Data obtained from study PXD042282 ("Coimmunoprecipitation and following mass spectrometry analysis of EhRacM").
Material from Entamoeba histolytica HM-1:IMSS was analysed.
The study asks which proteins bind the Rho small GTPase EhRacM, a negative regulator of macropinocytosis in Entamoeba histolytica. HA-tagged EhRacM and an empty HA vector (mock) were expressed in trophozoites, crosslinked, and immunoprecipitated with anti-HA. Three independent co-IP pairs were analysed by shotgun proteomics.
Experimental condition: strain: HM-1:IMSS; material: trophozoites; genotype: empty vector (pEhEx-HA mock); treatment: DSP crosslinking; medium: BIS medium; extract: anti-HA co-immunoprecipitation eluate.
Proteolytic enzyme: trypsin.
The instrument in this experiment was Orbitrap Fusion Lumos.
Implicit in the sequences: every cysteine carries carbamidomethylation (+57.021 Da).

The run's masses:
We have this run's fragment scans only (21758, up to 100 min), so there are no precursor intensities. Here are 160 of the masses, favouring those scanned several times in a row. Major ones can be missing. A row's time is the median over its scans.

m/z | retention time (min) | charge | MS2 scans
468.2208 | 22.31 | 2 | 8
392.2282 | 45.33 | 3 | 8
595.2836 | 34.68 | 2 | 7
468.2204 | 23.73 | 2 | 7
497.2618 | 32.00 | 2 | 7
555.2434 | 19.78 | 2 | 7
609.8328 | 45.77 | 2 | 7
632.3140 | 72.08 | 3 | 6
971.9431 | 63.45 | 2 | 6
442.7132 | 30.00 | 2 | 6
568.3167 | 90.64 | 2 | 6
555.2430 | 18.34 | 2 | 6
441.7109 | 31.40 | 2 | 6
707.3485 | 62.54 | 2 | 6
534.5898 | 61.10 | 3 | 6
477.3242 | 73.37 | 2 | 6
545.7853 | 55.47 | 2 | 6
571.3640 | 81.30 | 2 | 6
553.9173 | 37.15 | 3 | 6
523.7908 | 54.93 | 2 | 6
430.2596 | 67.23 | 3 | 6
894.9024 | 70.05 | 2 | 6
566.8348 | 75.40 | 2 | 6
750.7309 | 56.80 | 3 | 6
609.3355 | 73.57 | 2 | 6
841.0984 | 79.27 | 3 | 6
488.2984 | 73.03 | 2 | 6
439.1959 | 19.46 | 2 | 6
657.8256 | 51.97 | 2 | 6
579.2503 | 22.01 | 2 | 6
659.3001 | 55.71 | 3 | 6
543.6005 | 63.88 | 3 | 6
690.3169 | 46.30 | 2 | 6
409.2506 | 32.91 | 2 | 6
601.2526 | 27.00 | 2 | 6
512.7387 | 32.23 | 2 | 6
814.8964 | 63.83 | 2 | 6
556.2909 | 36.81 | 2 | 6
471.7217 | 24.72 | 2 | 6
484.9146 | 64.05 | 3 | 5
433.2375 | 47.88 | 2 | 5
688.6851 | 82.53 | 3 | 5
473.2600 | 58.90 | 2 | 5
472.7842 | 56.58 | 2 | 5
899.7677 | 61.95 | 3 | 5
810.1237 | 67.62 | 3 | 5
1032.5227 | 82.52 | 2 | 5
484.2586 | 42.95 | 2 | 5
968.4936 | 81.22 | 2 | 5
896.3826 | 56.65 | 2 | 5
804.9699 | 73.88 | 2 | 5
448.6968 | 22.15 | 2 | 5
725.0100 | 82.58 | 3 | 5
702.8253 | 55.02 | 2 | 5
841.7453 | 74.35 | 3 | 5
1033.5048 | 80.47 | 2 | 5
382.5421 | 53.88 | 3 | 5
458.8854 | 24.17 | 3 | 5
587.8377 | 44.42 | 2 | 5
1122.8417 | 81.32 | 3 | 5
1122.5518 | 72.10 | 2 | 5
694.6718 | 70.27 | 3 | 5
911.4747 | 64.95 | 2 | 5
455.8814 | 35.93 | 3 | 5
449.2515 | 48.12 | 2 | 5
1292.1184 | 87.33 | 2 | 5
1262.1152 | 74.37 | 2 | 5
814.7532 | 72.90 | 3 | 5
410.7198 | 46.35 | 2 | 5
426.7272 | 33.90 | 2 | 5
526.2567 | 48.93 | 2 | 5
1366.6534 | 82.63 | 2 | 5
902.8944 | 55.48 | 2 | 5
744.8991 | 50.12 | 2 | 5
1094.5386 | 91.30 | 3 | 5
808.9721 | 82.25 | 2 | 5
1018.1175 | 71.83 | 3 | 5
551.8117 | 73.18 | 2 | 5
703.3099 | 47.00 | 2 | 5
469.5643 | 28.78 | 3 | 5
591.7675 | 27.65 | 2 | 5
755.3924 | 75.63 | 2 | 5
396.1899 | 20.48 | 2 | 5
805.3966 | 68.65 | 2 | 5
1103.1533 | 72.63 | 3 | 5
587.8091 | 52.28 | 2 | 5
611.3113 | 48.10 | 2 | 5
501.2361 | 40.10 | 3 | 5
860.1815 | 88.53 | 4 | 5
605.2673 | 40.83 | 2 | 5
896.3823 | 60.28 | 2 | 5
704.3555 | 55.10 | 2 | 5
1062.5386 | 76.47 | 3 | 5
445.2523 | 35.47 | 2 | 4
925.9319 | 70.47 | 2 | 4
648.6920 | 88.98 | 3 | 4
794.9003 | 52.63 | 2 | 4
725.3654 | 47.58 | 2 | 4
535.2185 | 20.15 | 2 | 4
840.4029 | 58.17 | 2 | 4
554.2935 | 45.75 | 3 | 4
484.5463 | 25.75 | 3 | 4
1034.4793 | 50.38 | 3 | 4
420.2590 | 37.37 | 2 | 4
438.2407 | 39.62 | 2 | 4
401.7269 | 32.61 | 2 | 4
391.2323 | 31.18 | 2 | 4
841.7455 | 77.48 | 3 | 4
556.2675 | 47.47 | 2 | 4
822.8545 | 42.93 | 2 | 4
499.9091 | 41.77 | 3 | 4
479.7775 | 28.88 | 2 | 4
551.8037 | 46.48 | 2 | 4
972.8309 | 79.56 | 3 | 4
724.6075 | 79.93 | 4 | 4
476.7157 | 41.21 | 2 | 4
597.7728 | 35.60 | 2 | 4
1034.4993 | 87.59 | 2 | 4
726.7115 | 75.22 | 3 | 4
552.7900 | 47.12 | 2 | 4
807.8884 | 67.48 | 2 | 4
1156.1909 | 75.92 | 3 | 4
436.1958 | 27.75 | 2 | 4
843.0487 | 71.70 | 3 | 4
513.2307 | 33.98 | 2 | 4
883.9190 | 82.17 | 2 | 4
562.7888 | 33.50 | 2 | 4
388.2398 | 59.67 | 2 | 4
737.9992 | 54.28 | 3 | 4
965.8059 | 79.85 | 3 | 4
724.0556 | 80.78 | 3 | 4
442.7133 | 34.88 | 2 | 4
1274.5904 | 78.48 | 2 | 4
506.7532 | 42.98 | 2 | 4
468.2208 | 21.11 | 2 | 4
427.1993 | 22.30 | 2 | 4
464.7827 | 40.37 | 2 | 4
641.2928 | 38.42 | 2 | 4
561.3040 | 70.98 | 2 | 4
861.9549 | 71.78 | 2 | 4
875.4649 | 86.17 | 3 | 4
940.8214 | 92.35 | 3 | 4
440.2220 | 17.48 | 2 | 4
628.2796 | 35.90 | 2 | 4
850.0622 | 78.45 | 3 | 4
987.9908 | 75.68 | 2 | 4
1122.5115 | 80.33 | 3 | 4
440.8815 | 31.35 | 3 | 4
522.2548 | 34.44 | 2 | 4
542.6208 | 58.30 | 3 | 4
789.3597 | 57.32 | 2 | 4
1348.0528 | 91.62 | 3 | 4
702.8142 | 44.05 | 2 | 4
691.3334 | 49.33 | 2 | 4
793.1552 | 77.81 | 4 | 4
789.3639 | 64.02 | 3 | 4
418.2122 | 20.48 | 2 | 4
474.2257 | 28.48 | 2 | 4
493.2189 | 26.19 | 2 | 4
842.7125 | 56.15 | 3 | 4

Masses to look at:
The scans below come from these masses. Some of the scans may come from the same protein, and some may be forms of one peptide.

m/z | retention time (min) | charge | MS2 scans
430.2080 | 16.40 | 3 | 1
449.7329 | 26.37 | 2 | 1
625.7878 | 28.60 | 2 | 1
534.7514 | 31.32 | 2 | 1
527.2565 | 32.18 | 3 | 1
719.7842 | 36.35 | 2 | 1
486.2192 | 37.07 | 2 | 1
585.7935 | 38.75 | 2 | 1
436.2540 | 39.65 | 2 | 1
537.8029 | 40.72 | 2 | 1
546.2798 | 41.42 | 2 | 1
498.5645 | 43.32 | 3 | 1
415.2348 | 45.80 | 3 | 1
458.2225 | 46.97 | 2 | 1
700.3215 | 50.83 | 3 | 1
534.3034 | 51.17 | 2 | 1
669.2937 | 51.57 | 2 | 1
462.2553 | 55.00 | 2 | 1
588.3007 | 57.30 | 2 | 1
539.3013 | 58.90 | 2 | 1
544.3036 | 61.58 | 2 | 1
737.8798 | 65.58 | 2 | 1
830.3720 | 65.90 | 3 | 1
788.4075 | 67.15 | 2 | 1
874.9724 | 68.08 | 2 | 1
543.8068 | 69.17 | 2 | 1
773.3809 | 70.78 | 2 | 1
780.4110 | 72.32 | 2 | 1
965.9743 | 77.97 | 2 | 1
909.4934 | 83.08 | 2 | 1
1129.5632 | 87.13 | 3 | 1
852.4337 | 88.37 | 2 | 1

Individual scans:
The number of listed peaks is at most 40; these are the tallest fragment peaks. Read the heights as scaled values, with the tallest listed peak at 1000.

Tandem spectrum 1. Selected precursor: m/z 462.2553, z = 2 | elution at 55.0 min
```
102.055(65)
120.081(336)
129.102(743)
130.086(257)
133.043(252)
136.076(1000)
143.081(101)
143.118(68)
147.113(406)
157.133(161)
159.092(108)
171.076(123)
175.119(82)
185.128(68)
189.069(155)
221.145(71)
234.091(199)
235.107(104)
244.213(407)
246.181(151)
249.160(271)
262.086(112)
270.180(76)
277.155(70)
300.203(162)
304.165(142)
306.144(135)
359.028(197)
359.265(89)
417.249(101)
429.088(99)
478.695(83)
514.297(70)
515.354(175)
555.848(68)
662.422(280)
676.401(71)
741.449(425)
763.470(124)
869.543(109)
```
Possible peptides:
* CTFGVLVK | 99%
Protein: Fe-hydrogenase, putative (EHI_073390, C4LXK4)
Labelled peaks: 147.113 = y1+, 246.181 = y2+, 359.265 = y3+, 515.354 = y5+, 662.422 = y6+, 763.470 = y7+, 262.086 = b2+, 129.102 = y1-H2O+, 130.086 = y1-NH3+, 133.043 = a1+, 234.091 = a2+, 270.180 = int GVL, 304.165 = int FGV, 306.144 = int TFG, 417.249 = int FGVL, 120.081 = immonium F

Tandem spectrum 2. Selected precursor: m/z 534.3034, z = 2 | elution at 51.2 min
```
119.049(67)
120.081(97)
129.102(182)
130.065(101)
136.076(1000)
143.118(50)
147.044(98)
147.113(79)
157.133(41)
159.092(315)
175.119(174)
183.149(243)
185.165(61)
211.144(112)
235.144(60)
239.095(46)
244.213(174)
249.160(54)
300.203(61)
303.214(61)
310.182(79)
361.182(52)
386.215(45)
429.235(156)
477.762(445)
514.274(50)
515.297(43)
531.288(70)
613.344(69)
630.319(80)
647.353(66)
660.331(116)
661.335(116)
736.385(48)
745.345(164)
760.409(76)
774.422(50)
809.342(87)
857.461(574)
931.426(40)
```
Possible peptides:
* IPPFVQPNR | 99%
Protein: Fe-hydrogenase, putative (EHI_073390, C4LXK4)
Labelled peaks: 175.119 = y1+, 386.215 = y3+, 514.274 = y4+, 613.344 = y5+, 760.409 = y6+, 857.461 = y7+, 429.235 = y7++, 477.762 = y8++, 211.144 = b2+, 183.149 = a2+, 120.081 = immonium F

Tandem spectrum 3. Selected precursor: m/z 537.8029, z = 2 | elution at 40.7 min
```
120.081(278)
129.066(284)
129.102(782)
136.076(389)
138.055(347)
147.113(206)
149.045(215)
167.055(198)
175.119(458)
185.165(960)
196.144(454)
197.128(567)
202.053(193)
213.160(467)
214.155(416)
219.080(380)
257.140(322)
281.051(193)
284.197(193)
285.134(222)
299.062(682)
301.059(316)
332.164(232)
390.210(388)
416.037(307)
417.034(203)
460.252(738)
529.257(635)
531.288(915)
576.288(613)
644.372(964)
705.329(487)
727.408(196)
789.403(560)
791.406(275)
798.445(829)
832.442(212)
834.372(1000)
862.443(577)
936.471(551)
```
Possible peptides:
* LVAM[Oxidation]IAPSTR | 99%
Protein: Fe-hydrogenase, putative (EHI_073390, C4LXK4)
Labelled peaks: 175.119 = y1+, 460.252 = y4+, 531.288 = y5+, 644.372 = y6+, 791.406 = y7+, 862.443 = y8+, 213.160 = b2+, 284.197 = b3+, 257.140 = y5-H2O++, 727.408 = y7-CH4SO+, 798.445 = y8-CH4SO+, 185.165 = a2+, 332.164 = int AM[Oxidation]I

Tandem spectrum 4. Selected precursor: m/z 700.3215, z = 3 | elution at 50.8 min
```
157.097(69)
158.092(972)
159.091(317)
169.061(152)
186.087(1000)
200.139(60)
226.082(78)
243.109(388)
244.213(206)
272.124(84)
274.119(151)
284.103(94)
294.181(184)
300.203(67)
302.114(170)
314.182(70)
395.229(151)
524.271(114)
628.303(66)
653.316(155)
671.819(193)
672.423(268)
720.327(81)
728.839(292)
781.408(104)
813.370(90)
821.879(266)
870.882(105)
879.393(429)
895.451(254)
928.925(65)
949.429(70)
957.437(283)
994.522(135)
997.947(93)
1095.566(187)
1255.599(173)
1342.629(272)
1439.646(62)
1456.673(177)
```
Possible peptides:
* NAGVDWNSCTVNKEETFK | 99%
Protein: Fe-hydrogenase, putative (EHI_073390, C4LXK4)
Labelled peaks: 294.181 = y2+, 395.229 = y3+, 524.271 = y4+, 653.316 = y5+, 781.408 = y6+, 895.451 = y7+, 994.522 = y8+, 1095.566 = y9+, 1255.599 = y10+, 628.303 = y10++, 1342.629 = y11+, 671.819 = y11++, 1456.673 = y12+, 728.839 = y12++, 821.879 = y13++, 879.393 = y14++, 928.925 = y15++, 957.437 = y16++, 186.087 = b2+, 243.109 = b3+, 1439.646 = y12-NH3+, 720.327 = y12-NH3++, 813.370 = y13-NH3++, 870.882 = y14-NH3++, 169.061 = b2-NH3+, 226.082 = b3-NH3+, 158.092 = a2+, 157.097 = int GV, 272.124 = int GVD, 274.119 = int DW-CO, 302.114 = int DW, 159.091 = immonium W

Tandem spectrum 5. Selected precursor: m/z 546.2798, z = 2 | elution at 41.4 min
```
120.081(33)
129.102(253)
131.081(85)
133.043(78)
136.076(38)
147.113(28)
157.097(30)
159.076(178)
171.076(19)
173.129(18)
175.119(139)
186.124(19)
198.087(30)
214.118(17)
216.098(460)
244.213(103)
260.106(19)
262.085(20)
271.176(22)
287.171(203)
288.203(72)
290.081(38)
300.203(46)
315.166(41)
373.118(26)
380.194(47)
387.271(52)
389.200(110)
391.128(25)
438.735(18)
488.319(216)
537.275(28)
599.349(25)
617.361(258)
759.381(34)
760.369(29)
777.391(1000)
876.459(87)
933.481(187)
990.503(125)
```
Possible peptides:
* TGGVCETVLR | 99%
Protein: Fe-hydrogenase, putative (EHI_073390, C4LXK4)
Labelled peaks: 175.119 = y1+, 288.203 = y2+, 387.271 = y3+, 488.319 = y4+, 617.361 = y5+, 777.391 = y6+, 389.200 = y6++, 876.459 = y7+, 438.735 = y7++, 933.481 = y8+, 990.503 = y9+, 159.076 = b2+, 216.098 = b3+, 315.166 = b4+, 271.176 = y2-NH3+, 599.349 = y5-H2O+, 759.381 = y6-H2O+, 760.369 = y6-NH3+, 380.194 = y6-H2O++, 198.087 = b3-H2O+, 131.081 = a2+, 287.171 = a4+, 537.275 = parent-H2O++, 129.102 = int GV-CO, 157.097 = int GV, 214.118 = int GGV, 260.106 = int VC, 262.085 = int CE-CO, 290.081 = int CE, 373.118 = int CET-H2O, 391.128 = int CET, 133.043 = immonium C(cam)

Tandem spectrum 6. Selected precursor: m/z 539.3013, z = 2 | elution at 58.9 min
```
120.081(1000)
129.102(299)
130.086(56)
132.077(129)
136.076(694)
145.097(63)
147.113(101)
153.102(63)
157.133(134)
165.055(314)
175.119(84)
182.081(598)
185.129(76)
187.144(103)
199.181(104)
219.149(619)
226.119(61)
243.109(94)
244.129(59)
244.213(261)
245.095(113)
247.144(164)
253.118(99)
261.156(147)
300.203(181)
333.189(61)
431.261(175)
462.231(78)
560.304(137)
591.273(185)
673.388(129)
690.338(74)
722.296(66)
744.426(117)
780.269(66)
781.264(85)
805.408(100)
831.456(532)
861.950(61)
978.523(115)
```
Possible peptides:
* VFSALEGLNK | 99%
Protein: Uncharacterized protein (EHI_035820, C4LY09)
Labelled peaks: 147.113 = y1+, 261.156 = y2+, 431.261 = y4+, 560.304 = y5+, 673.388 = y6+, 744.426 = y7+, 831.456 = y8+, 978.523 = y9+, 247.144 = b2+, 129.102 = y1-H2O+, 130.086 = y1-NH3+, 244.129 = y2-NH3+, 219.149 = a2+, 157.133 = int AL-CO, 185.129 = int AL, 120.081 = immonium F

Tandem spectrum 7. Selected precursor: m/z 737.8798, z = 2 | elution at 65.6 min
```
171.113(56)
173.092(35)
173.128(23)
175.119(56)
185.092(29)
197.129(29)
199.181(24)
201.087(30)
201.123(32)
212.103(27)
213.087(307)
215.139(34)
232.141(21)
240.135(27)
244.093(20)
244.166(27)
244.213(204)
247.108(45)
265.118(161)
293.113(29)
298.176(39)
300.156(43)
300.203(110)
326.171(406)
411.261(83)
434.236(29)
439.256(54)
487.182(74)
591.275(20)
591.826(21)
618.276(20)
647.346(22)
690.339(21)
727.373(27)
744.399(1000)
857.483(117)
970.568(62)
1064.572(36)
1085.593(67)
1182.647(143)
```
Possible peptides:
* EYPDLIPNVSTAR | 99%
Protein: Fe-hydrogenase, putative (EHI_073390, C4LXK4)
Labelled peaks: 175.119 = y1+, 434.236 = y4+, 647.346 = y6+, 744.399 = y7+, 857.483 = y8+, 970.568 = y9+, 1085.593 = y10+, 1182.647 = y11+, 591.826 = y11++, 293.113 = b2+, 618.276 = b5+, 727.373 = y7-NH3+, 487.182 = b4-H2O+, 265.118 = a2+, 173.092 = int TA, 185.092 = int PD-CO, 212.103 = int PN, 213.087 = int PD, 326.171 = int PDL, 439.256 = int PDLI

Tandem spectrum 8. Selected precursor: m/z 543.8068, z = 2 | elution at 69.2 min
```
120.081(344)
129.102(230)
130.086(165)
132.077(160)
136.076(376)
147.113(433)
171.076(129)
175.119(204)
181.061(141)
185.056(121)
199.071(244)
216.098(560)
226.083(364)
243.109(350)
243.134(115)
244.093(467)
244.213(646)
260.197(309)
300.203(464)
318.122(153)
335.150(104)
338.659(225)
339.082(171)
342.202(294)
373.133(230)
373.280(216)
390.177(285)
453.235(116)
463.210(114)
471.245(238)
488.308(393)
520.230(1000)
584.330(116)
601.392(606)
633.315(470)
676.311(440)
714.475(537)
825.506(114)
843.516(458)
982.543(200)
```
Possible peptides:
* NEEIIDILK | 99%
Protein: Uncharacterized protein (EHI_035820, C4LY09)
Labelled peaks: 147.113 = y1+, 260.197 = y2+, 373.280 = y3+, 488.308 = y4+, 601.392 = y5+, 714.475 = y6+, 843.516 = y7+, 244.093 = b2+, 373.133 = b3+, 129.102 = y1-H2O+, 130.086 = y1-NH3+, 825.506 = y7-H2O+, 226.083 = b2-H2O+, 216.098 = a2+, 342.202 = int IID, 471.245 = int EIID

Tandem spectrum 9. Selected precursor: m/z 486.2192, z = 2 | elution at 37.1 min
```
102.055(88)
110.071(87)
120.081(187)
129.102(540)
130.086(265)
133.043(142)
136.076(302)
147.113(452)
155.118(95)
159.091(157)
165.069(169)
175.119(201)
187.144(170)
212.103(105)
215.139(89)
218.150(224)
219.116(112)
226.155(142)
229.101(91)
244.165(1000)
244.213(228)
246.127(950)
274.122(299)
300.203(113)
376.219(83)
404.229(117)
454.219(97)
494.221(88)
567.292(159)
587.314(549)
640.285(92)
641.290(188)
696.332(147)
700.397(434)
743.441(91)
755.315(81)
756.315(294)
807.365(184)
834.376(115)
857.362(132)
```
Possible peptides:
* M[Oxidation]QEYWAK | 99%
Protein: Uncharacterized protein (EHI_035820, C4LY09)
Labelled peaks: 147.113 = y1+, 218.150 = y2+, 404.229 = y3+, 567.292 = y4+, 696.332 = y5+, 129.102 = y1-H2O+, 130.086 = y1-NH3+, 807.365 = y6-NH3+, 212.103 = b2-CH4SO+, 454.219 = parent-CH4SO++, 102.055 = immonium E, 136.076 = immonium Y, 159.091 = immonium W

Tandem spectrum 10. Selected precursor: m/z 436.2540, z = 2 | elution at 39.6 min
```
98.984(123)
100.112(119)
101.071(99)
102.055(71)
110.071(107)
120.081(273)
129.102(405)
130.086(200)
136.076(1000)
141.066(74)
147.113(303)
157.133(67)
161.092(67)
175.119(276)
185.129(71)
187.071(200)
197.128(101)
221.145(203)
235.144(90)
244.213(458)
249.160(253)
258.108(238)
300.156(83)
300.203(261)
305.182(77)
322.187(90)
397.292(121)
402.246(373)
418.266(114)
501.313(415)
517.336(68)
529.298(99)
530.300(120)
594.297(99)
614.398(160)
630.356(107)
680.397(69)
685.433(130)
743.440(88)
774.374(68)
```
Possible peptides:
* ADALVGVAR | 99%
Protein: Structural maintenance of chromosomes protein (EHI_050790, C4LTU9)
Labelled peaks: 175.119 = y1+, 402.246 = y4+, 501.313 = y5+, 614.398 = y6+, 685.433 = y7+, 187.071 = b2+, 258.108 = b3+, 300.156 = int DAL

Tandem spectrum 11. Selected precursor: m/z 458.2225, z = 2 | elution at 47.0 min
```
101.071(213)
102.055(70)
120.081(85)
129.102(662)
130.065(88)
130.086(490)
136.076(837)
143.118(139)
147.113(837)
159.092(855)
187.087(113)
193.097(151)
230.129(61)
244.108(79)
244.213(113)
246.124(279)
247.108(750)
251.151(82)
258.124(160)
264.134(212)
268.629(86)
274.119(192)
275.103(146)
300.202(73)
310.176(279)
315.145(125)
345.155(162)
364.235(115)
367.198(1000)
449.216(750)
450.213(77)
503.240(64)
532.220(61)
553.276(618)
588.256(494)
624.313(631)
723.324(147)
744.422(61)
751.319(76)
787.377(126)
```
Possible peptides:
* QYAWGYK | 99%
Protein: 60S ribosomal protein L37-A, putative (EHI_015320, C4M0X0)
Labelled peaks: 147.113 = y1+, 310.176 = y2+, 367.198 = y3+, 553.276 = y4+, 624.313 = y5+, 787.377 = y6+, 129.102 = y1-H2O+, 130.086 = y1-NH3+, 268.629 = y4-NH3++, 274.119 = b2-H2O+, 275.103 = b2-NH3+, 345.155 = b3-H2O+, 532.220 = b4-NH3+, 588.256 = b5-H2O+, 751.319 = b6-H2O+, 101.071 = a1+, 264.134 = a2+, 449.216 = parent-H2O++, 230.129 = int AW-CO, 244.108 = int WG, 258.124 = int AW, 315.145 = int AWG, 136.076 = immonium Y, 159.092 = immonium W

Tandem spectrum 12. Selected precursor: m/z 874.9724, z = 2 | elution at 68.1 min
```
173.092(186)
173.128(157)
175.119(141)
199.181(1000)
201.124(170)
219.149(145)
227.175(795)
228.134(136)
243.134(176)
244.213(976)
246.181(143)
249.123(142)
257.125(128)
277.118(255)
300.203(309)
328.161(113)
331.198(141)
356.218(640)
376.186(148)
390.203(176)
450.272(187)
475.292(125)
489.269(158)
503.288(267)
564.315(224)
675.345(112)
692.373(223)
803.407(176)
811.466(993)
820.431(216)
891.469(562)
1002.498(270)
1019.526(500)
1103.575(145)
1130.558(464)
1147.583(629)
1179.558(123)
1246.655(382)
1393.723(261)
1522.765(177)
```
Possible peptides:
* LIEFVQQAQQNGFVK | 99%
Protein: H/ACA ribonucleoprotein complex subunit 2 (EHI_053440, C4M8P0)
Labelled peaks: 246.181 = y2+, 450.272 = y4+, 564.315 = y5+, 692.373 = y6+, 820.431 = y7+, 891.469 = y8+, 1019.526 = y9+, 1147.583 = y10+, 1246.655 = y11+, 1393.723 = y12+, 1522.765 = y13+, 227.175 = b2+, 356.218 = b3+, 503.288 = b4+, 675.345 = y6-NH3+, 803.407 = y7-NH3+, 1002.498 = y9-NH3+, 1130.558 = y10-NH3+, 199.181 = a2+, 475.292 = a4+, 228.134 = int VQ, 243.134 = int IE, 249.123 = int EF-CO, 257.125 = int QQ, 277.118 = int EF, 328.161 = int QQA, 376.186 = int EFV, 390.203 = int IEF, 489.269 = int IEFV

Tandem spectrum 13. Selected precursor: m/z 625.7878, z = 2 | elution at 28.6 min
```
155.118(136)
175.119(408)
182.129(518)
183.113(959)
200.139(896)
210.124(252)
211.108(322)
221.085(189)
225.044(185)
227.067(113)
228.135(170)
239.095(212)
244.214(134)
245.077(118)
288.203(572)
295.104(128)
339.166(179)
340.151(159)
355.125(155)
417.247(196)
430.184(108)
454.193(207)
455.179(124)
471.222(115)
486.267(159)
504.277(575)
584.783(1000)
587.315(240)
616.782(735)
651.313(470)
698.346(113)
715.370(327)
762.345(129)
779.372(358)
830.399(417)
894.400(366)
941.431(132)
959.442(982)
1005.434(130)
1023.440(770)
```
Possible peptides:
* QVEDQM[Oxidation]SELR | 99%
Protein: Structural maintenance of chromosomes protein (EHI_050790, C4LTU9)
Labelled peaks: 175.119 = y1+, 288.203 = y2+, 417.247 = y3+, 504.277 = y4+, 651.313 = y5+, 779.372 = y6+, 894.400 = y7+, 1023.440 = y8+, 228.135 = b2+, 486.267 = y4-H2O+, 587.315 = y5-CH4SO+, 715.370 = y6-CH4SO+, 762.345 = y6-NH3+, 830.399 = y7-CH4SO+, 959.442 = y8-CH4SO+, 1005.434 = y8-H2O+, 210.124 = b2-H2O+, 211.108 = b2-NH3+, 339.166 = b3-H2O+, 340.151 = b3-NH3+, 454.193 = b4-H2O+, 455.179 = b4-NH3+, 200.139 = a2+, 616.782 = parent-H2O++, 227.067 = int ED-H2O, 245.077 = int ED

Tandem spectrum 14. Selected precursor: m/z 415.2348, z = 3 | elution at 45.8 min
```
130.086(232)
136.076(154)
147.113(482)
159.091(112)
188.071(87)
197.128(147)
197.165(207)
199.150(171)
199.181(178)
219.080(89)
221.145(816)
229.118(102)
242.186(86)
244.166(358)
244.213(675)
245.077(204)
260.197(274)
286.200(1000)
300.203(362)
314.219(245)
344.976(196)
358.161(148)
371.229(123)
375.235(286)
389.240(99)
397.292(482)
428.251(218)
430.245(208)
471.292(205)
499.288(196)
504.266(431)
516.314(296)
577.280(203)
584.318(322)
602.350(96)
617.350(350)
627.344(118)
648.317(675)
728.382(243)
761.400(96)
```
Possible peptides:
* ELQKEINEIK | 80%
* KIQENIEEIK | 10%
Protein: Uncharacterized protein (EHI_035820, C4LY09), if the peptide is right
Labelled peaks, taking the likeliest candidate: 147.113 = y1+, 260.197 = y2+, 389.240 = y3+, 499.288 = b4+, 130.086 = y1-NH3+, 242.186 = y2-H2O+, 371.229 = y3-H2O+, 728.382 = y6-NH3+, 428.251 = y7-H2O++, 471.292 = a4+

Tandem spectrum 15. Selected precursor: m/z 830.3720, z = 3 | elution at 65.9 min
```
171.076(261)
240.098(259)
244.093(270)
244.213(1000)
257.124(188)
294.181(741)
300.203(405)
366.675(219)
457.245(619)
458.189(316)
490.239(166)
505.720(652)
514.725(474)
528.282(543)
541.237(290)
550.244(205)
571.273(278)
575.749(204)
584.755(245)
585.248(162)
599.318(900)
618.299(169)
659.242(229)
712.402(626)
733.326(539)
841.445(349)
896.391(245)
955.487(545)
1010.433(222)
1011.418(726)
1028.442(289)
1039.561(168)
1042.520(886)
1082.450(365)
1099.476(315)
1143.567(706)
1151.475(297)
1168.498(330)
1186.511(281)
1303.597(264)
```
Possible peptides:
* QQIHQDYDASCTSNEIAAYFK | 99%
Protein: Fe-hydrogenase, putative (EHI_073390, C4LXK4)
Labelled peaks: 294.181 = y2+, 457.245 = y3+, 528.282 = y4+, 599.318 = y5+, 712.402 = y6+, 841.445 = y7+, 955.487 = y8+, 1042.520 = y9+, 1143.567 = y10+, 1303.597 = y11+, 257.124 = b2+, 1028.442 = b8+, 514.725 = b8++, 1099.476 = b9+, 550.244 = b9++, 1186.511 = b10+, 240.098 = b2-NH3+, 490.239 = b4-NH3+, 618.299 = b5-NH3+, 733.326 = b6-NH3+, 366.675 = b6-H2O++, 896.391 = b7-NH3+, 1010.433 = b8-H2O+, 1011.418 = b8-NH3+, 505.720 = b8-H2O++, 1082.450 = b9-NH3+, 541.237 = b9-H2O++, 1168.498 = b10-H2O+, 584.755 = b10-H2O++, 585.248 = b10-NH3++, 244.093 = int QD

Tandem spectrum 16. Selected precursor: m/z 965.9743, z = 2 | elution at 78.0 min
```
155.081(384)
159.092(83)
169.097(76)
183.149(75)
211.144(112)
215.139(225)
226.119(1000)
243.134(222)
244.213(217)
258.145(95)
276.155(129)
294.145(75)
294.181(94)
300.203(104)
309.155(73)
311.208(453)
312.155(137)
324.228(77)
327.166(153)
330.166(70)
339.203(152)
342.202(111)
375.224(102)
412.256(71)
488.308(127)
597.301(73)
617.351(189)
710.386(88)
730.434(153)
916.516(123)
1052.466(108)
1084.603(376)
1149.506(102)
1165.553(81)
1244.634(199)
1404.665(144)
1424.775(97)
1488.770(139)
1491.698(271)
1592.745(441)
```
Possible peptides:
* GPAITSCCPAWIELVEK | 99%
Protein: Fe-hydrogenase, putative (EHI_073390, C4LXK4)
Labelled peaks: 276.155 = y2+, 375.224 = y3+, 488.308 = y4+, 617.351 = y5+, 730.434 = y6+, 916.516 = y7+, 1084.603 = y9+, 1244.634 = y10+, 1404.665 = y11+, 1491.698 = y12+, 1592.745 = y13+, 155.081 = b2+, 226.119 = b3+, 339.203 = b4+, 258.145 = y2-H2O+, 311.208 = a4+, 169.097 = int PA, 215.139 = int IT, 243.134 = int IE, 342.202 = int ELV, 597.301 = int PAWIE, 710.386 = int PAWIEL, 159.092 = immonium W

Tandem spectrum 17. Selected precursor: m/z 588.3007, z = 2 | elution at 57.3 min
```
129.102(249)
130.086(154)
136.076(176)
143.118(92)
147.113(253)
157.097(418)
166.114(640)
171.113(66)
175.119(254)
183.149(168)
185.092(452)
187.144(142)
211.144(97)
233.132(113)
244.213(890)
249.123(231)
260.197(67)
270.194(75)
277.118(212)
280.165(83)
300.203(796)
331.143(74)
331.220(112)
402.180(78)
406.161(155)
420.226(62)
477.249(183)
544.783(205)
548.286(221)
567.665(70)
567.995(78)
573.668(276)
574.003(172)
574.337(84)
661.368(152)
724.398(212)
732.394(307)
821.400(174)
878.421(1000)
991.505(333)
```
Possible peptides:
* SPIGCLAGCIK | 99%
Protein: Fe-hydrogenase, putative (EHI_073390, C4LXK4)
Labelled peaks: 147.113 = y1+, 260.197 = y2+, 420.226 = y3+, 477.249 = y4+, 548.286 = y5+, 661.368 = y6+, 821.400 = y7+, 878.421 = y8+, 991.505 = y9+, 544.783 = y10++, 185.092 = b2+, 129.102 = y1-H2O+, 130.086 = y1-NH3+, 280.165 = b3-H2O+, 157.097 = a2+, 331.143 = int IGC, 402.180 = int GCLA

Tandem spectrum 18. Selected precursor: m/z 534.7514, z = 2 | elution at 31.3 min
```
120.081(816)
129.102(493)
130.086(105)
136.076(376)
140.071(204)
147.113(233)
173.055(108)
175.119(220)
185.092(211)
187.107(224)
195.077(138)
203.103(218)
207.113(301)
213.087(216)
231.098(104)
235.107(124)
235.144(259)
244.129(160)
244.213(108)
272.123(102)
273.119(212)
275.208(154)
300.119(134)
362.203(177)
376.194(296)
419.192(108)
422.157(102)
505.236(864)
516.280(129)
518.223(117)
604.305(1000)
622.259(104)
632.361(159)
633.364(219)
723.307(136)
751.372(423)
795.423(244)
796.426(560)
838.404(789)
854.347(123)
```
Possible peptides:
* ETSFVENSR | 99%
Protein: Uncharacterized protein (EHI_035820, C4LY09)
Labelled peaks: 175.119 = y1+, 376.194 = y3+, 505.236 = y4+, 604.305 = y5+, 751.372 = y6+, 838.404 = y7+, 231.098 = b2+, 213.087 = b2-H2O+, 300.119 = b3-H2O+, 203.103 = a2+, 207.113 = int SF-CO, 235.107 = int SF, 120.081 = immonium F

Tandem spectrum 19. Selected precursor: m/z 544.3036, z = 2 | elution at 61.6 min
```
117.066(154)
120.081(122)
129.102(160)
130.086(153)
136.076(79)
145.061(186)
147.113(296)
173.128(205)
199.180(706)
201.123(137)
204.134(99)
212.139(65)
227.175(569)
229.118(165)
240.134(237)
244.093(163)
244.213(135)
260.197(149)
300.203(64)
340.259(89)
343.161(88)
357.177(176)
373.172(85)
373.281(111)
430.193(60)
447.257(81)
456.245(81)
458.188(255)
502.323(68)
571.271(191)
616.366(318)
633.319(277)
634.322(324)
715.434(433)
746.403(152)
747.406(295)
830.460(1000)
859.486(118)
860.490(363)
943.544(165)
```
Possible peptides:
* EVQVDSLIGK | 85%
Protein: tRNA (adenine(58)-N(1))-methyltransferase non-catalytic subunit TRM6 (EHI_085970, C4M352)
Labelled peaks: 147.113 = y1+, 204.134 = y2+, 859.486 = y8+, 229.118 = b2+, 357.177 = b3+, 456.245 = b4+, 571.271 = b5+, 129.102 = y1-H2O+, 130.086 = y1-NH3+, 201.123 = a2+
Further peaks fit a co-eluting peptide: ILIIGESGVGK, charge 2, m/z 543.33; its peaks: 227.175 = b2+, 340.259 = b3+, 447.257 = y5+, 633.319 = y7+, 746.403 = y8+

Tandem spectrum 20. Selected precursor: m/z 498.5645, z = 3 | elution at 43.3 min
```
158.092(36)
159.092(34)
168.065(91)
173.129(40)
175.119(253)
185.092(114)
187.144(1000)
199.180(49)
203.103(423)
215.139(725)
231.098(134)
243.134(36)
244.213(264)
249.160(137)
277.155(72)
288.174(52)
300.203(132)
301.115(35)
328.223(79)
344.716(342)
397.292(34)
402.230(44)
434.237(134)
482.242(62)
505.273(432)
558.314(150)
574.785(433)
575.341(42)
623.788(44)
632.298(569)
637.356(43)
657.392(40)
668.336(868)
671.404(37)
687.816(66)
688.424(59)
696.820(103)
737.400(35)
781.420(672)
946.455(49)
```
Possible peptides:
* TEDGQCDLPFRR | 99%
Protein: Fe-hydrogenase, putative (EHI_073390, C4LXK4)
Labelled peaks: 175.119 = y1+, 575.341 = y4+, 288.174 = y4++, 688.424 = y5+, 344.716 = y5++, 402.230 = y6++, 482.242 = y7++, 574.785 = y9++, 632.298 = y10++, 696.820 = y11++, 231.098 = b2+, 158.092 = y1-NH3+, 558.314 = y4-NH3+, 671.404 = y5-NH3+, 946.455 = y7-NH3+, 623.788 = y10-NH3++, 687.816 = y11-H2O++, 203.103 = a2+, 301.115 = int DGQ

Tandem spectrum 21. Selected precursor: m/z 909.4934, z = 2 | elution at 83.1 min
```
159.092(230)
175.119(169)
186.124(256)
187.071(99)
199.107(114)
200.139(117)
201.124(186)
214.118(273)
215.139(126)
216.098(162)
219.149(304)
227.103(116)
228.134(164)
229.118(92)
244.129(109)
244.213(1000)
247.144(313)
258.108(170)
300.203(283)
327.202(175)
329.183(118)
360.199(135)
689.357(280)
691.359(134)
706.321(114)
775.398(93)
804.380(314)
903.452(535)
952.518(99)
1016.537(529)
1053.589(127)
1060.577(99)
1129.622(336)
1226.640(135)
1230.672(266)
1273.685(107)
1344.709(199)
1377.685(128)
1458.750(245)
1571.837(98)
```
Possible peptides:
* FVLNNTLLVDTLDNAR | 99%
Protein: Structural maintenance of chromosomes protein (EHI_050790, C4LTU9)
Labelled peaks: 175.119 = y1+, 360.199 = y3+, 804.380 = y7+, 903.452 = y8+, 1016.537 = y9+, 1344.709 = y12+, 1458.750 = y13+, 1571.837 = y14+, 247.144 = b2+, 689.357 = b6+, 1129.622 = b10+, 1230.672 = b11+, 219.149 = a2+, 200.139 = int LN-CO, 201.124 = int LD-CO, 215.139 = int TL, 216.098 = int NT, 228.134 = int LN, 229.118 = int LD, 327.202 = int VLN, 329.183 = int NTL

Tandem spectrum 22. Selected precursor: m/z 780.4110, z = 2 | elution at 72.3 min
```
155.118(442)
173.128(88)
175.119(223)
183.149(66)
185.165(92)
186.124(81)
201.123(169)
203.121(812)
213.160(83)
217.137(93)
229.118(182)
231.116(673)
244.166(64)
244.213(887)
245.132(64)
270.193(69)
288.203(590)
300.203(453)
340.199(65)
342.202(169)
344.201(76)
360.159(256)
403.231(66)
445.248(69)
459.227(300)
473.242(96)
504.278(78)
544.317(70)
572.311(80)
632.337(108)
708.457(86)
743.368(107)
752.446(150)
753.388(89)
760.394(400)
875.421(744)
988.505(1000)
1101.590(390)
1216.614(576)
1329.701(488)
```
Possible peptides:
* VMLDILDQQTDIR | 99%
Protein: Fe-hydrogenase, putative (EHI_073390, C4LXK4)
Labelled peaks: 175.119 = y1+, 288.203 = y2+, 403.231 = y3+, 504.278 = y4+, 632.337 = y5+, 760.394 = y6+, 875.421 = y7+, 988.505 = y8+, 1101.590 = y9+, 1216.614 = y10+, 1329.701 = y11+, 231.116 = b2+, 344.201 = b3+, 459.227 = b4+, 572.311 = b5+, 270.193 = y2-H2O+, 743.368 = y6-NH3+, 203.121 = a2+, 544.317 = a5+, 201.123 = int LD-CO, 217.137 = int ML-CO, 229.118 = int LD, 245.132 = int ML, 342.202 = int LDI, 360.159 = int MLD, 473.242 = int MLDI

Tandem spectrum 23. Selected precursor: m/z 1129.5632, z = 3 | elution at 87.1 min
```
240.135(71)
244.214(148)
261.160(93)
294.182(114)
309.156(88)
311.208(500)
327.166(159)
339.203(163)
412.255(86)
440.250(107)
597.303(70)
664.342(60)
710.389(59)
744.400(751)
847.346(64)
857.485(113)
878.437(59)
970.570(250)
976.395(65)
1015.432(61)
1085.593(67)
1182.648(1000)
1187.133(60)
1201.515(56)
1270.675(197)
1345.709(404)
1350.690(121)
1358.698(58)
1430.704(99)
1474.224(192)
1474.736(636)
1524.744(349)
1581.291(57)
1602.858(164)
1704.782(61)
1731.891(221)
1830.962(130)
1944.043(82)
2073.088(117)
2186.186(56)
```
Relative to scan 16, the neutral mass is about 1455.73 Da heavier. Shared peaks include scan 16's b4+. Shifted by that mass: scan 16's y2+ to 1731.891 (y15+ here), y3+ to 1830.962 (y16+ here), y4+ to 1944.043 (y17+ here), y5+ to 2073.088 (y18+ here), y6+ to 2186.186 (y19+ here).
Possible peptides:
* GPAITSCCPAWIELVEKEYPDLIPNVSTAR | 99%
Protein: Fe-hydrogenase, putative (EHI_073390, C4LXK4)
Labelled peaks: 744.400 = y7+, 857.485 = y8+, 970.570 = y9+, 1085.593 = y10+, 1182.648 = y11+, 1345.709 = y12+, 1602.858 = y14+, 1731.891 = y15+, 1830.962 = y16+, 1944.043 = y17+, 2073.088 = y18+, 2186.186 = y19+, 1270.675 = y22++, 1350.690 = y23++, 1430.704 = y24++, 1474.224 = y25++, 1524.744 = y26++, 1581.291 = y27++, 339.203 = b4+, 440.250 = b5+, 847.346 = b8+, 1015.432 = b10+, 1201.515 = b11+, 311.208 = a4+, 412.255 = a5+, 597.303 = int PAWIE, 710.389 = int PAWIEL, 1474.736 = y25++ 13C

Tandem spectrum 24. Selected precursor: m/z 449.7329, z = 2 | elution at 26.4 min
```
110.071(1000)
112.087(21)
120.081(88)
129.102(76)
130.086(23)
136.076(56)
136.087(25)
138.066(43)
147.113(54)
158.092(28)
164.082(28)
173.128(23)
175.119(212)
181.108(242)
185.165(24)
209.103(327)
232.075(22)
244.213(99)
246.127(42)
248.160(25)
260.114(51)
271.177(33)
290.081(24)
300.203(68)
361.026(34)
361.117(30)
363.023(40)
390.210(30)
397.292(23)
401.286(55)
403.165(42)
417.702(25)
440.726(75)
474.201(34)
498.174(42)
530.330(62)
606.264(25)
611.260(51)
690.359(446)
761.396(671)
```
Possible peptides:
* HACELIR | 99%
Protein: Fe-hydrogenase, putative (EHI_073390, C4LXK4)
Labelled peaks: 175.119 = y1+, 401.286 = y3+, 530.330 = y4+, 690.359 = y5+, 761.396 = y6+, 209.103 = b2+, 498.174 = b4+, 611.260 = b5+, 158.092 = y1-NH3+, 271.177 = y2-NH3+, 181.108 = a2+, 440.726 = parent-H2O++, 232.075 = int AC, 290.081 = int CE, 361.117 = int ACE, 403.165 = int CEL, 474.201 = int ACEL, 110.071 = immonium H, 112.087 = immonium R-NH3

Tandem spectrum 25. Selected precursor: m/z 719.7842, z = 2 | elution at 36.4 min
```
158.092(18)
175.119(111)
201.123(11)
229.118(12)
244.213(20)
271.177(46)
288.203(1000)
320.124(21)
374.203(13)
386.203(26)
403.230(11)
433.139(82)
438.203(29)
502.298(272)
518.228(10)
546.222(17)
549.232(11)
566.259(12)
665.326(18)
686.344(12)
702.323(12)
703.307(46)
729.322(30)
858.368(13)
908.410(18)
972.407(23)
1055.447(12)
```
Possible peptides:
* DGFM[Oxidation]NEYQGSM[Oxidation]K | 90%
Protein: Uncharacterized protein (EHI_035820, C4LY09)
Labelled peaks: 438.203 = y4+, 566.259 = y5+, 729.322 = y6+, 858.368 = y7+, 972.407 = y8+, 320.124 = b3+, 374.203 = y4-CH4SO+, 549.232 = y5-NH3+, 665.326 = y6-CH4SO+, 908.410 = y8-CH4SO+, 1055.447 = y9-CH4SO+

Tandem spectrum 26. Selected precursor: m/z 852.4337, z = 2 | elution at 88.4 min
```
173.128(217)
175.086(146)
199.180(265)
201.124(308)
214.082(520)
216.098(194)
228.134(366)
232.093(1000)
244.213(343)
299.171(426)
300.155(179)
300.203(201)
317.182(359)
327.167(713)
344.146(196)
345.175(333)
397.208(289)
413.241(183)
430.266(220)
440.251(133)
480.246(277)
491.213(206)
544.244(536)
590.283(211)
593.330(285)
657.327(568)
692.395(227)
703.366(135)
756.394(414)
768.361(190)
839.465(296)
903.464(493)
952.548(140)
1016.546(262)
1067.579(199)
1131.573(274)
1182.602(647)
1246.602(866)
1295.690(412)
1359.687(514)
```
Possible peptides:
* SGSLLDDLFVIM[Oxidation]SYK | 99%
Protein: Uncharacterized protein (EHI_035820, C4LY09)
Labelled peaks: 397.208 = y3+, 544.244 = y4+, 657.327 = y5+, 756.394 = y6+, 903.464 = y7+, 1016.546 = y8+, 1131.573 = y9+, 1246.602 = y10+, 1359.687 = y11+, 232.093 = b3+, 345.175 = b4+, 480.246 = y4-CH4SO+, 593.330 = y5-CH4SO+, 692.395 = y6-CH4SO+, 839.465 = y7-CH4SO+, 952.548 = y8-CH4SO+, 1067.579 = y9-CH4SO+, 1182.602 = y10-CH4SO+, 1295.690 = y11-CH4SO+, 214.082 = b3-H2O+, 327.167 = b4-H2O+, 440.251 = b5-H2O+, 317.182 = a4+, 173.128 = int SL-CO, 201.124 = int SL, 344.146 = int LDD, 491.213 = int DDLF

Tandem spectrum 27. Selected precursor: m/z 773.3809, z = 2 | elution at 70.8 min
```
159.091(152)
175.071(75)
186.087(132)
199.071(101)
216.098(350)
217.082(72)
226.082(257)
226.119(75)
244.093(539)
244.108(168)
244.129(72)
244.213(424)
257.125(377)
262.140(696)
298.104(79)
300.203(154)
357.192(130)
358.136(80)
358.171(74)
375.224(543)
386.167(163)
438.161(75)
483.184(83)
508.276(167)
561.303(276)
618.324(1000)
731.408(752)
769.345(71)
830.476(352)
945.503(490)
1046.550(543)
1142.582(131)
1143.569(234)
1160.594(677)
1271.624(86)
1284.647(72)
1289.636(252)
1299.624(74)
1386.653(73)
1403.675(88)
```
Possible peptides:
* AANENTDVLGWIDK | 99%
Protein: Fe-hydrogenase, putative (EHI_073390, C4LXK4)
Labelled peaks: 262.140 = y2+, 375.224 = y3+, 561.303 = y4+, 618.324 = y5+, 731.408 = y6+, 830.476 = y7+, 945.503 = y8+, 1046.550 = y9+, 1160.594 = y10+, 1289.636 = y11+, 1403.675 = y12+, 257.125 = b3+, 386.167 = b4+, 244.129 = y2-H2O+, 1142.582 = y10-H2O+, 1143.569 = y10-NH3+, 1271.624 = y11-H2O+, 1386.653 = y12-NH3+, 483.184 = b5-NH3+, 358.171 = a4+, 186.087 = int AN, 199.071 = int TD-H2O, 216.098 = int NT, 217.082 = int TD, 226.082 = int NE-H2O, 244.093 = int NE, 244.108 = int GW, 357.192 = int LGW, 358.136 = int NEN, 159.091 = immonium W

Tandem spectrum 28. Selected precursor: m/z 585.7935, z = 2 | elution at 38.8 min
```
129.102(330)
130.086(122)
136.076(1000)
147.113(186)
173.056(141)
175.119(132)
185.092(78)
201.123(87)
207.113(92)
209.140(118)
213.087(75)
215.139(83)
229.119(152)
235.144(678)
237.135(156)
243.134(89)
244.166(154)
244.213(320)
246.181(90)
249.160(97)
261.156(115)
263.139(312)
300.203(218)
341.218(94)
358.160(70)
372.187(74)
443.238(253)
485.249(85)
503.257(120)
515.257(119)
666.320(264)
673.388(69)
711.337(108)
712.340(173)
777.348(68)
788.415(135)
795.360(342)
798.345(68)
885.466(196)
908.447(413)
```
Possible peptides:
* VYIEYNQNK | 99%
Protein: Uncharacterized protein (EHI_035820, C4LY09)
Labelled peaks: 147.113 = y1+, 261.156 = y2+, 503.257 = y4+, 666.320 = y5+, 795.360 = y6+, 908.447 = y7+, 263.139 = b2+, 129.102 = y1-H2O+, 130.086 = y1-NH3+, 372.187 = y3-NH3+, 485.249 = y4-H2O+, 777.348 = y6-H2O+, 235.144 = a2+, 215.139 = int IE-CO, 243.134 = int IE, 136.076 = immonium Y

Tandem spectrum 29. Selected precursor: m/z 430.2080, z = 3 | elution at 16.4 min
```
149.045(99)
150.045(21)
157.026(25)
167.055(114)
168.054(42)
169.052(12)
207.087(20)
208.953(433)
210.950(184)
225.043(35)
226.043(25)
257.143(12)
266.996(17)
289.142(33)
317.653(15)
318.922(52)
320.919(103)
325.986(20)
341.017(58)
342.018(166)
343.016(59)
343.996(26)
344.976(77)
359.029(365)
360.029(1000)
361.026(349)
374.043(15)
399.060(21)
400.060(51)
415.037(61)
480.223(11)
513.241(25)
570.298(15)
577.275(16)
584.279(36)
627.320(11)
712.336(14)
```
Possible peptides:
* RPGSDAAGPM[Oxidation]ASR | 90%
Protein: 20 kDa antigen, putative (EHI_056490, C4M6Y3)
Labelled peaks: 480.223 = y4+, 577.275 = y5+, 289.142 = y5++, 317.653 = y6++, 513.241 = b5+, 584.279 = b6+, 712.336 = b8+, 257.143 = y5-CH4SO++, 570.298 = y6-CH4SO+

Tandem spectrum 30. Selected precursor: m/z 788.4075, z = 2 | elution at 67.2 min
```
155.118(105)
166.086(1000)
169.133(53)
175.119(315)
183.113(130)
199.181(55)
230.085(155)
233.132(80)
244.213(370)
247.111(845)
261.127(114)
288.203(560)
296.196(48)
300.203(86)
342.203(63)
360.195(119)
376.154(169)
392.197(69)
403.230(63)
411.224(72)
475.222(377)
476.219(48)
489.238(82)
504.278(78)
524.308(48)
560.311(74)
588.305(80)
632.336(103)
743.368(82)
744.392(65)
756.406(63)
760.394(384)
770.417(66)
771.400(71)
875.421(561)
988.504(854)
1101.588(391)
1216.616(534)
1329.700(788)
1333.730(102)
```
Relative to scan 22, this peptide measures about 15.99 Da heavier. The peaks in common include scan 22's y4+, y5+, y6+, y7+, y8+, y9+, y10+ and y11+. Moved by the same mass: scan 22's b2+ to 247.111, b3+ to 360.195, b4+ to 475.222, b5+ to 588.305.
Possible peptides:
* VM[Oxidation]LDILDQQTDIR | 99%
Protein: Fe-hydrogenase, putative (EHI_073390, C4LXK4)
Labelled peaks: 175.119 = y1+, 288.203 = y2+, 403.230 = y3+, 504.278 = y4+, 632.336 = y5+, 760.394 = y6+, 875.421 = y7+, 988.504 = y8+, 1101.588 = y9+, 1216.616 = y10+, 1329.700 = y11+, 247.111 = b2+, 360.195 = b3+, 475.222 = b4+, 588.305 = b5+, 743.368 = y6-NH3+, 183.113 = b2-CH4SO+, 296.196 = b3-CH4SO+, 411.224 = b4-CH4SO+, 524.308 = b5-CH4SO+, 560.311 = a5+, 756.406 = parent-CH4SO++, 233.132 = int M[Oxidation]L-CO, 261.127 = int M[Oxidation]L, 342.203 = int LDI, 376.154 = int M[Oxidation]LD, 489.238 = int M[Oxidation]LDI

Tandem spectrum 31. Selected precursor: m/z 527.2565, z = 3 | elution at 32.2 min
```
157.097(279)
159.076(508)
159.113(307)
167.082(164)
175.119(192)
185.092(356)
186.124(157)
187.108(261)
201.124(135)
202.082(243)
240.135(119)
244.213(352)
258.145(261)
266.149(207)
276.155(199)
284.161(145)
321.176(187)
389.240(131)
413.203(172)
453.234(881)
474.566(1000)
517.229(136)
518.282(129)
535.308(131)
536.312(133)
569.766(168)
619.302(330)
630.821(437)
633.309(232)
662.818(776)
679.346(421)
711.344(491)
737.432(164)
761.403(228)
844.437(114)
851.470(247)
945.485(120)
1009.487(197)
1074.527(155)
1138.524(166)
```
Possible peptides:
* SAPSVETM[Oxidation]KDEIEK | 99%
Protein: H/ACA ribonucleoprotein complex subunit 2 (EHI_053440, C4M8P0)
Labelled peaks: 276.155 = y2+, 389.240 = y3+, 518.282 = y4+, 633.309 = y5+, 761.403 = y6+, 1009.487 = y8+, 1138.524 = y9+, 569.766 = y9++, 619.302 = y10++, 662.818 = y11++, 711.344 = y12++, 474.566 = y12+++, 159.076 = b2+, 258.145 = y2-H2O+, 844.437 = y7-CH4SO+, 945.485 = y8-CH4SO+, 1074.527 = y9-CH4SO+, 630.821 = y11-CH4SO++, 679.346 = y12-CH4SO++, 266.149 = int PSV-H2O, 284.161 = int PSV, 413.203 = int PSVE

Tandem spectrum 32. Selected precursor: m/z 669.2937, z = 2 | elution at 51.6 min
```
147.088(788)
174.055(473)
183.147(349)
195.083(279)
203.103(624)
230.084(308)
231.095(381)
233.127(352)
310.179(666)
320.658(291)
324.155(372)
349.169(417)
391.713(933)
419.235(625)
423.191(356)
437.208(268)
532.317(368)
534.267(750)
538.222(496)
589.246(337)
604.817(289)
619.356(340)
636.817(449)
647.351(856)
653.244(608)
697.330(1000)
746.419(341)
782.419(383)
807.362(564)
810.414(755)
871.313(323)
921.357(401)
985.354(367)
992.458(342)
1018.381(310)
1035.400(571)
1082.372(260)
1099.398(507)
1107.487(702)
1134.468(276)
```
Against scan 20, the neutral mass is about 156.10 Da lighter. Shared peaks include scan 20's b2+. Shifted by that mass: scan 20's y4+ to 419.235 (y3+ here), y5+ to 532.317 (y4+ here).
Possible peptides:
* TEDGQCDLPFR | 99%
Protein: Fe-hydrogenase, putative (EHI_073390, C4LXK4)
Labelled peaks: 419.235 = y3+, 532.317 = y4+, 647.351 = y5+, 807.362 = y6+, 992.458 = y8+, 1107.487 = y9+, 231.095 = b2+, 203.103 = a2+

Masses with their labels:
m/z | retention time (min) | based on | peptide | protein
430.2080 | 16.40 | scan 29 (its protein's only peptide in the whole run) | RPGSDAAGPM[Oxidation]ASR | 20 kDa antigen, putative (C4M6Y3) (rests on one peptide)
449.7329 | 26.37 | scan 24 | HACELIR | Fe-hydrogenase, putative (C4LXK4)
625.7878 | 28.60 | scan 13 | QVEDQM[Oxidation]SELR | Structural maintenance of chromosomes protein (C4LTU9)
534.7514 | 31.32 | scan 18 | ETSFVENSR | Uncharacterized protein (C4LY09)
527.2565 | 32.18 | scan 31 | SAPSVETM[Oxidation]KDEIEK | H/ACA ribonucleoprotein complex subunit 2 (C4M8P0)
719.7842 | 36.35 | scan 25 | DGFM[Oxidation]NEYQGSM[Oxidation]K | Uncharacterized protein (C4LY09)
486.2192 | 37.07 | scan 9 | M[Oxidation]QEYWAK | Uncharacterized protein (C4LY09)
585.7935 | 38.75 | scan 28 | VYIEYNQNK | Uncharacterized protein (C4LY09)
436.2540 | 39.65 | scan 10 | ADALVGVAR | Structural maintenance of chromosomes protein (C4LTU9)
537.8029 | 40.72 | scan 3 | LVAM[Oxidation]IAPSTR | Fe-hydrogenase, putative (C4LXK4)
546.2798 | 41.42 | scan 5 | TGGVCETVLR | Fe-hydrogenase, putative (C4LXK4)
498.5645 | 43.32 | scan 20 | TEDGQCDLPFRR | Fe-hydrogenase, putative (C4LXK4)
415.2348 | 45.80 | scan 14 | ELQKEINEIK (uncertain) | Uncharacterized protein (C4LY09), if the peptide is right
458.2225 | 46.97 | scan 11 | QYAWGYK | 60S ribosomal protein L37-A, putative (C4M0X0)
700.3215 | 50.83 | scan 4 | NAGVDWNSCTVNKEETFK | Fe-hydrogenase, putative (C4LXK4)
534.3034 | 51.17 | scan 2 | IPPFVQPNR | Fe-hydrogenase, putative (C4LXK4)
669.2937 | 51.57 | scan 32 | TEDGQCDLPFR | Fe-hydrogenase, putative (C4LXK4)
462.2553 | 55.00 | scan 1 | CTFGVLVK | Fe-hydrogenase, putative (C4LXK4)
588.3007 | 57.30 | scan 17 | SPIGCLAGCIK | Fe-hydrogenase, putative (C4LXK4)
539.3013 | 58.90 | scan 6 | VFSALEGLNK | Uncharacterized protein (C4LY09)
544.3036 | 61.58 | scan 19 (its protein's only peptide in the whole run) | EVQVDSLIGK | tRNA (adenine(58)-N(1))-methyltransferase non-catalytic subunit TRM6 (C4M352) (rests on one peptide)
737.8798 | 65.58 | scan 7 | EYPDLIPNVSTAR | Fe-hydrogenase, putative (C4LXK4)
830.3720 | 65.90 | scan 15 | QQIHQDYDASCTSNEIAAYFK | Fe-hydrogenase, putative (C4LXK4)
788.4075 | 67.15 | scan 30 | VM[Oxidation]LDILDQQTDIR | Fe-hydrogenase, putative (C4LXK4)
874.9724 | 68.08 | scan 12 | LIEFVQQAQQNGFVK | H/ACA ribonucleoprotein complex subunit 2 (C4M8P0)
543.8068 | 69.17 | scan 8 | NEEIIDILK | Uncharacterized protein (C4LY09)
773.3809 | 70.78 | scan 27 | AANENTDVLGWIDK | Fe-hydrogenase, putative (C4LXK4)
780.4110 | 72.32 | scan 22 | VMLDILDQQTDIR | Fe-hydrogenase, putative (C4LXK4)
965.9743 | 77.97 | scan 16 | GPAITSCCPAWIELVEK | Fe-hydrogenase, putative (C4LXK4)
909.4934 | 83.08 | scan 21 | FVLNNTLLVDTLDNAR | Structural maintenance of chromosomes protein (C4LTU9)
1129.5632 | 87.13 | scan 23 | GPAITSCCPAWIELVEKEYPDLIPNVSTAR | Fe-hydrogenase, putative (C4LXK4)
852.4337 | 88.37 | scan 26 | SGSLLDDLFVIM[Oxidation]SYK | Uncharacterized protein (C4LY09)

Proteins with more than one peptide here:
- Scans 1, 2, 3, 4, 5, 7, 15, 16, 17, 20, 22, 23, 24, 27, 30 and 32: 15 peptides of Fe-hydrogenase, putative (EHI_073390, C4LXK4). These scans cover residues 35-42, 47-55, 109-118, 176-216, 248-268, 289-300, 311-320, 325-342, 375-381 and 421-447 of its 468 residues.
- Scans 6, 8, 9, 18, 25, 26 and 28: 7 peptides of Uncharacterized protein (EHI_035820, C4LY09). These scans cover residues 35-49, 53-74, 122-130, 159-165, 223-231 and 466-474 of its 700 residues. Scan 14 may belong here too.
- Scans 10, 13 and 21: 3 peptides of Structural maintenance of chromosomes protein (EHI_050790, C4LTU9). These scans cover residues 466-475, 599-614 and 1170-1178 of its 1197 residues.
- Scans 12 and 31: 2 peptides of H/ACA ribonucleoprotein complex subunit 2 (EHI_053440, C4M8P0). These scans cover residues 25-39 and 114-127 of its 130 residues.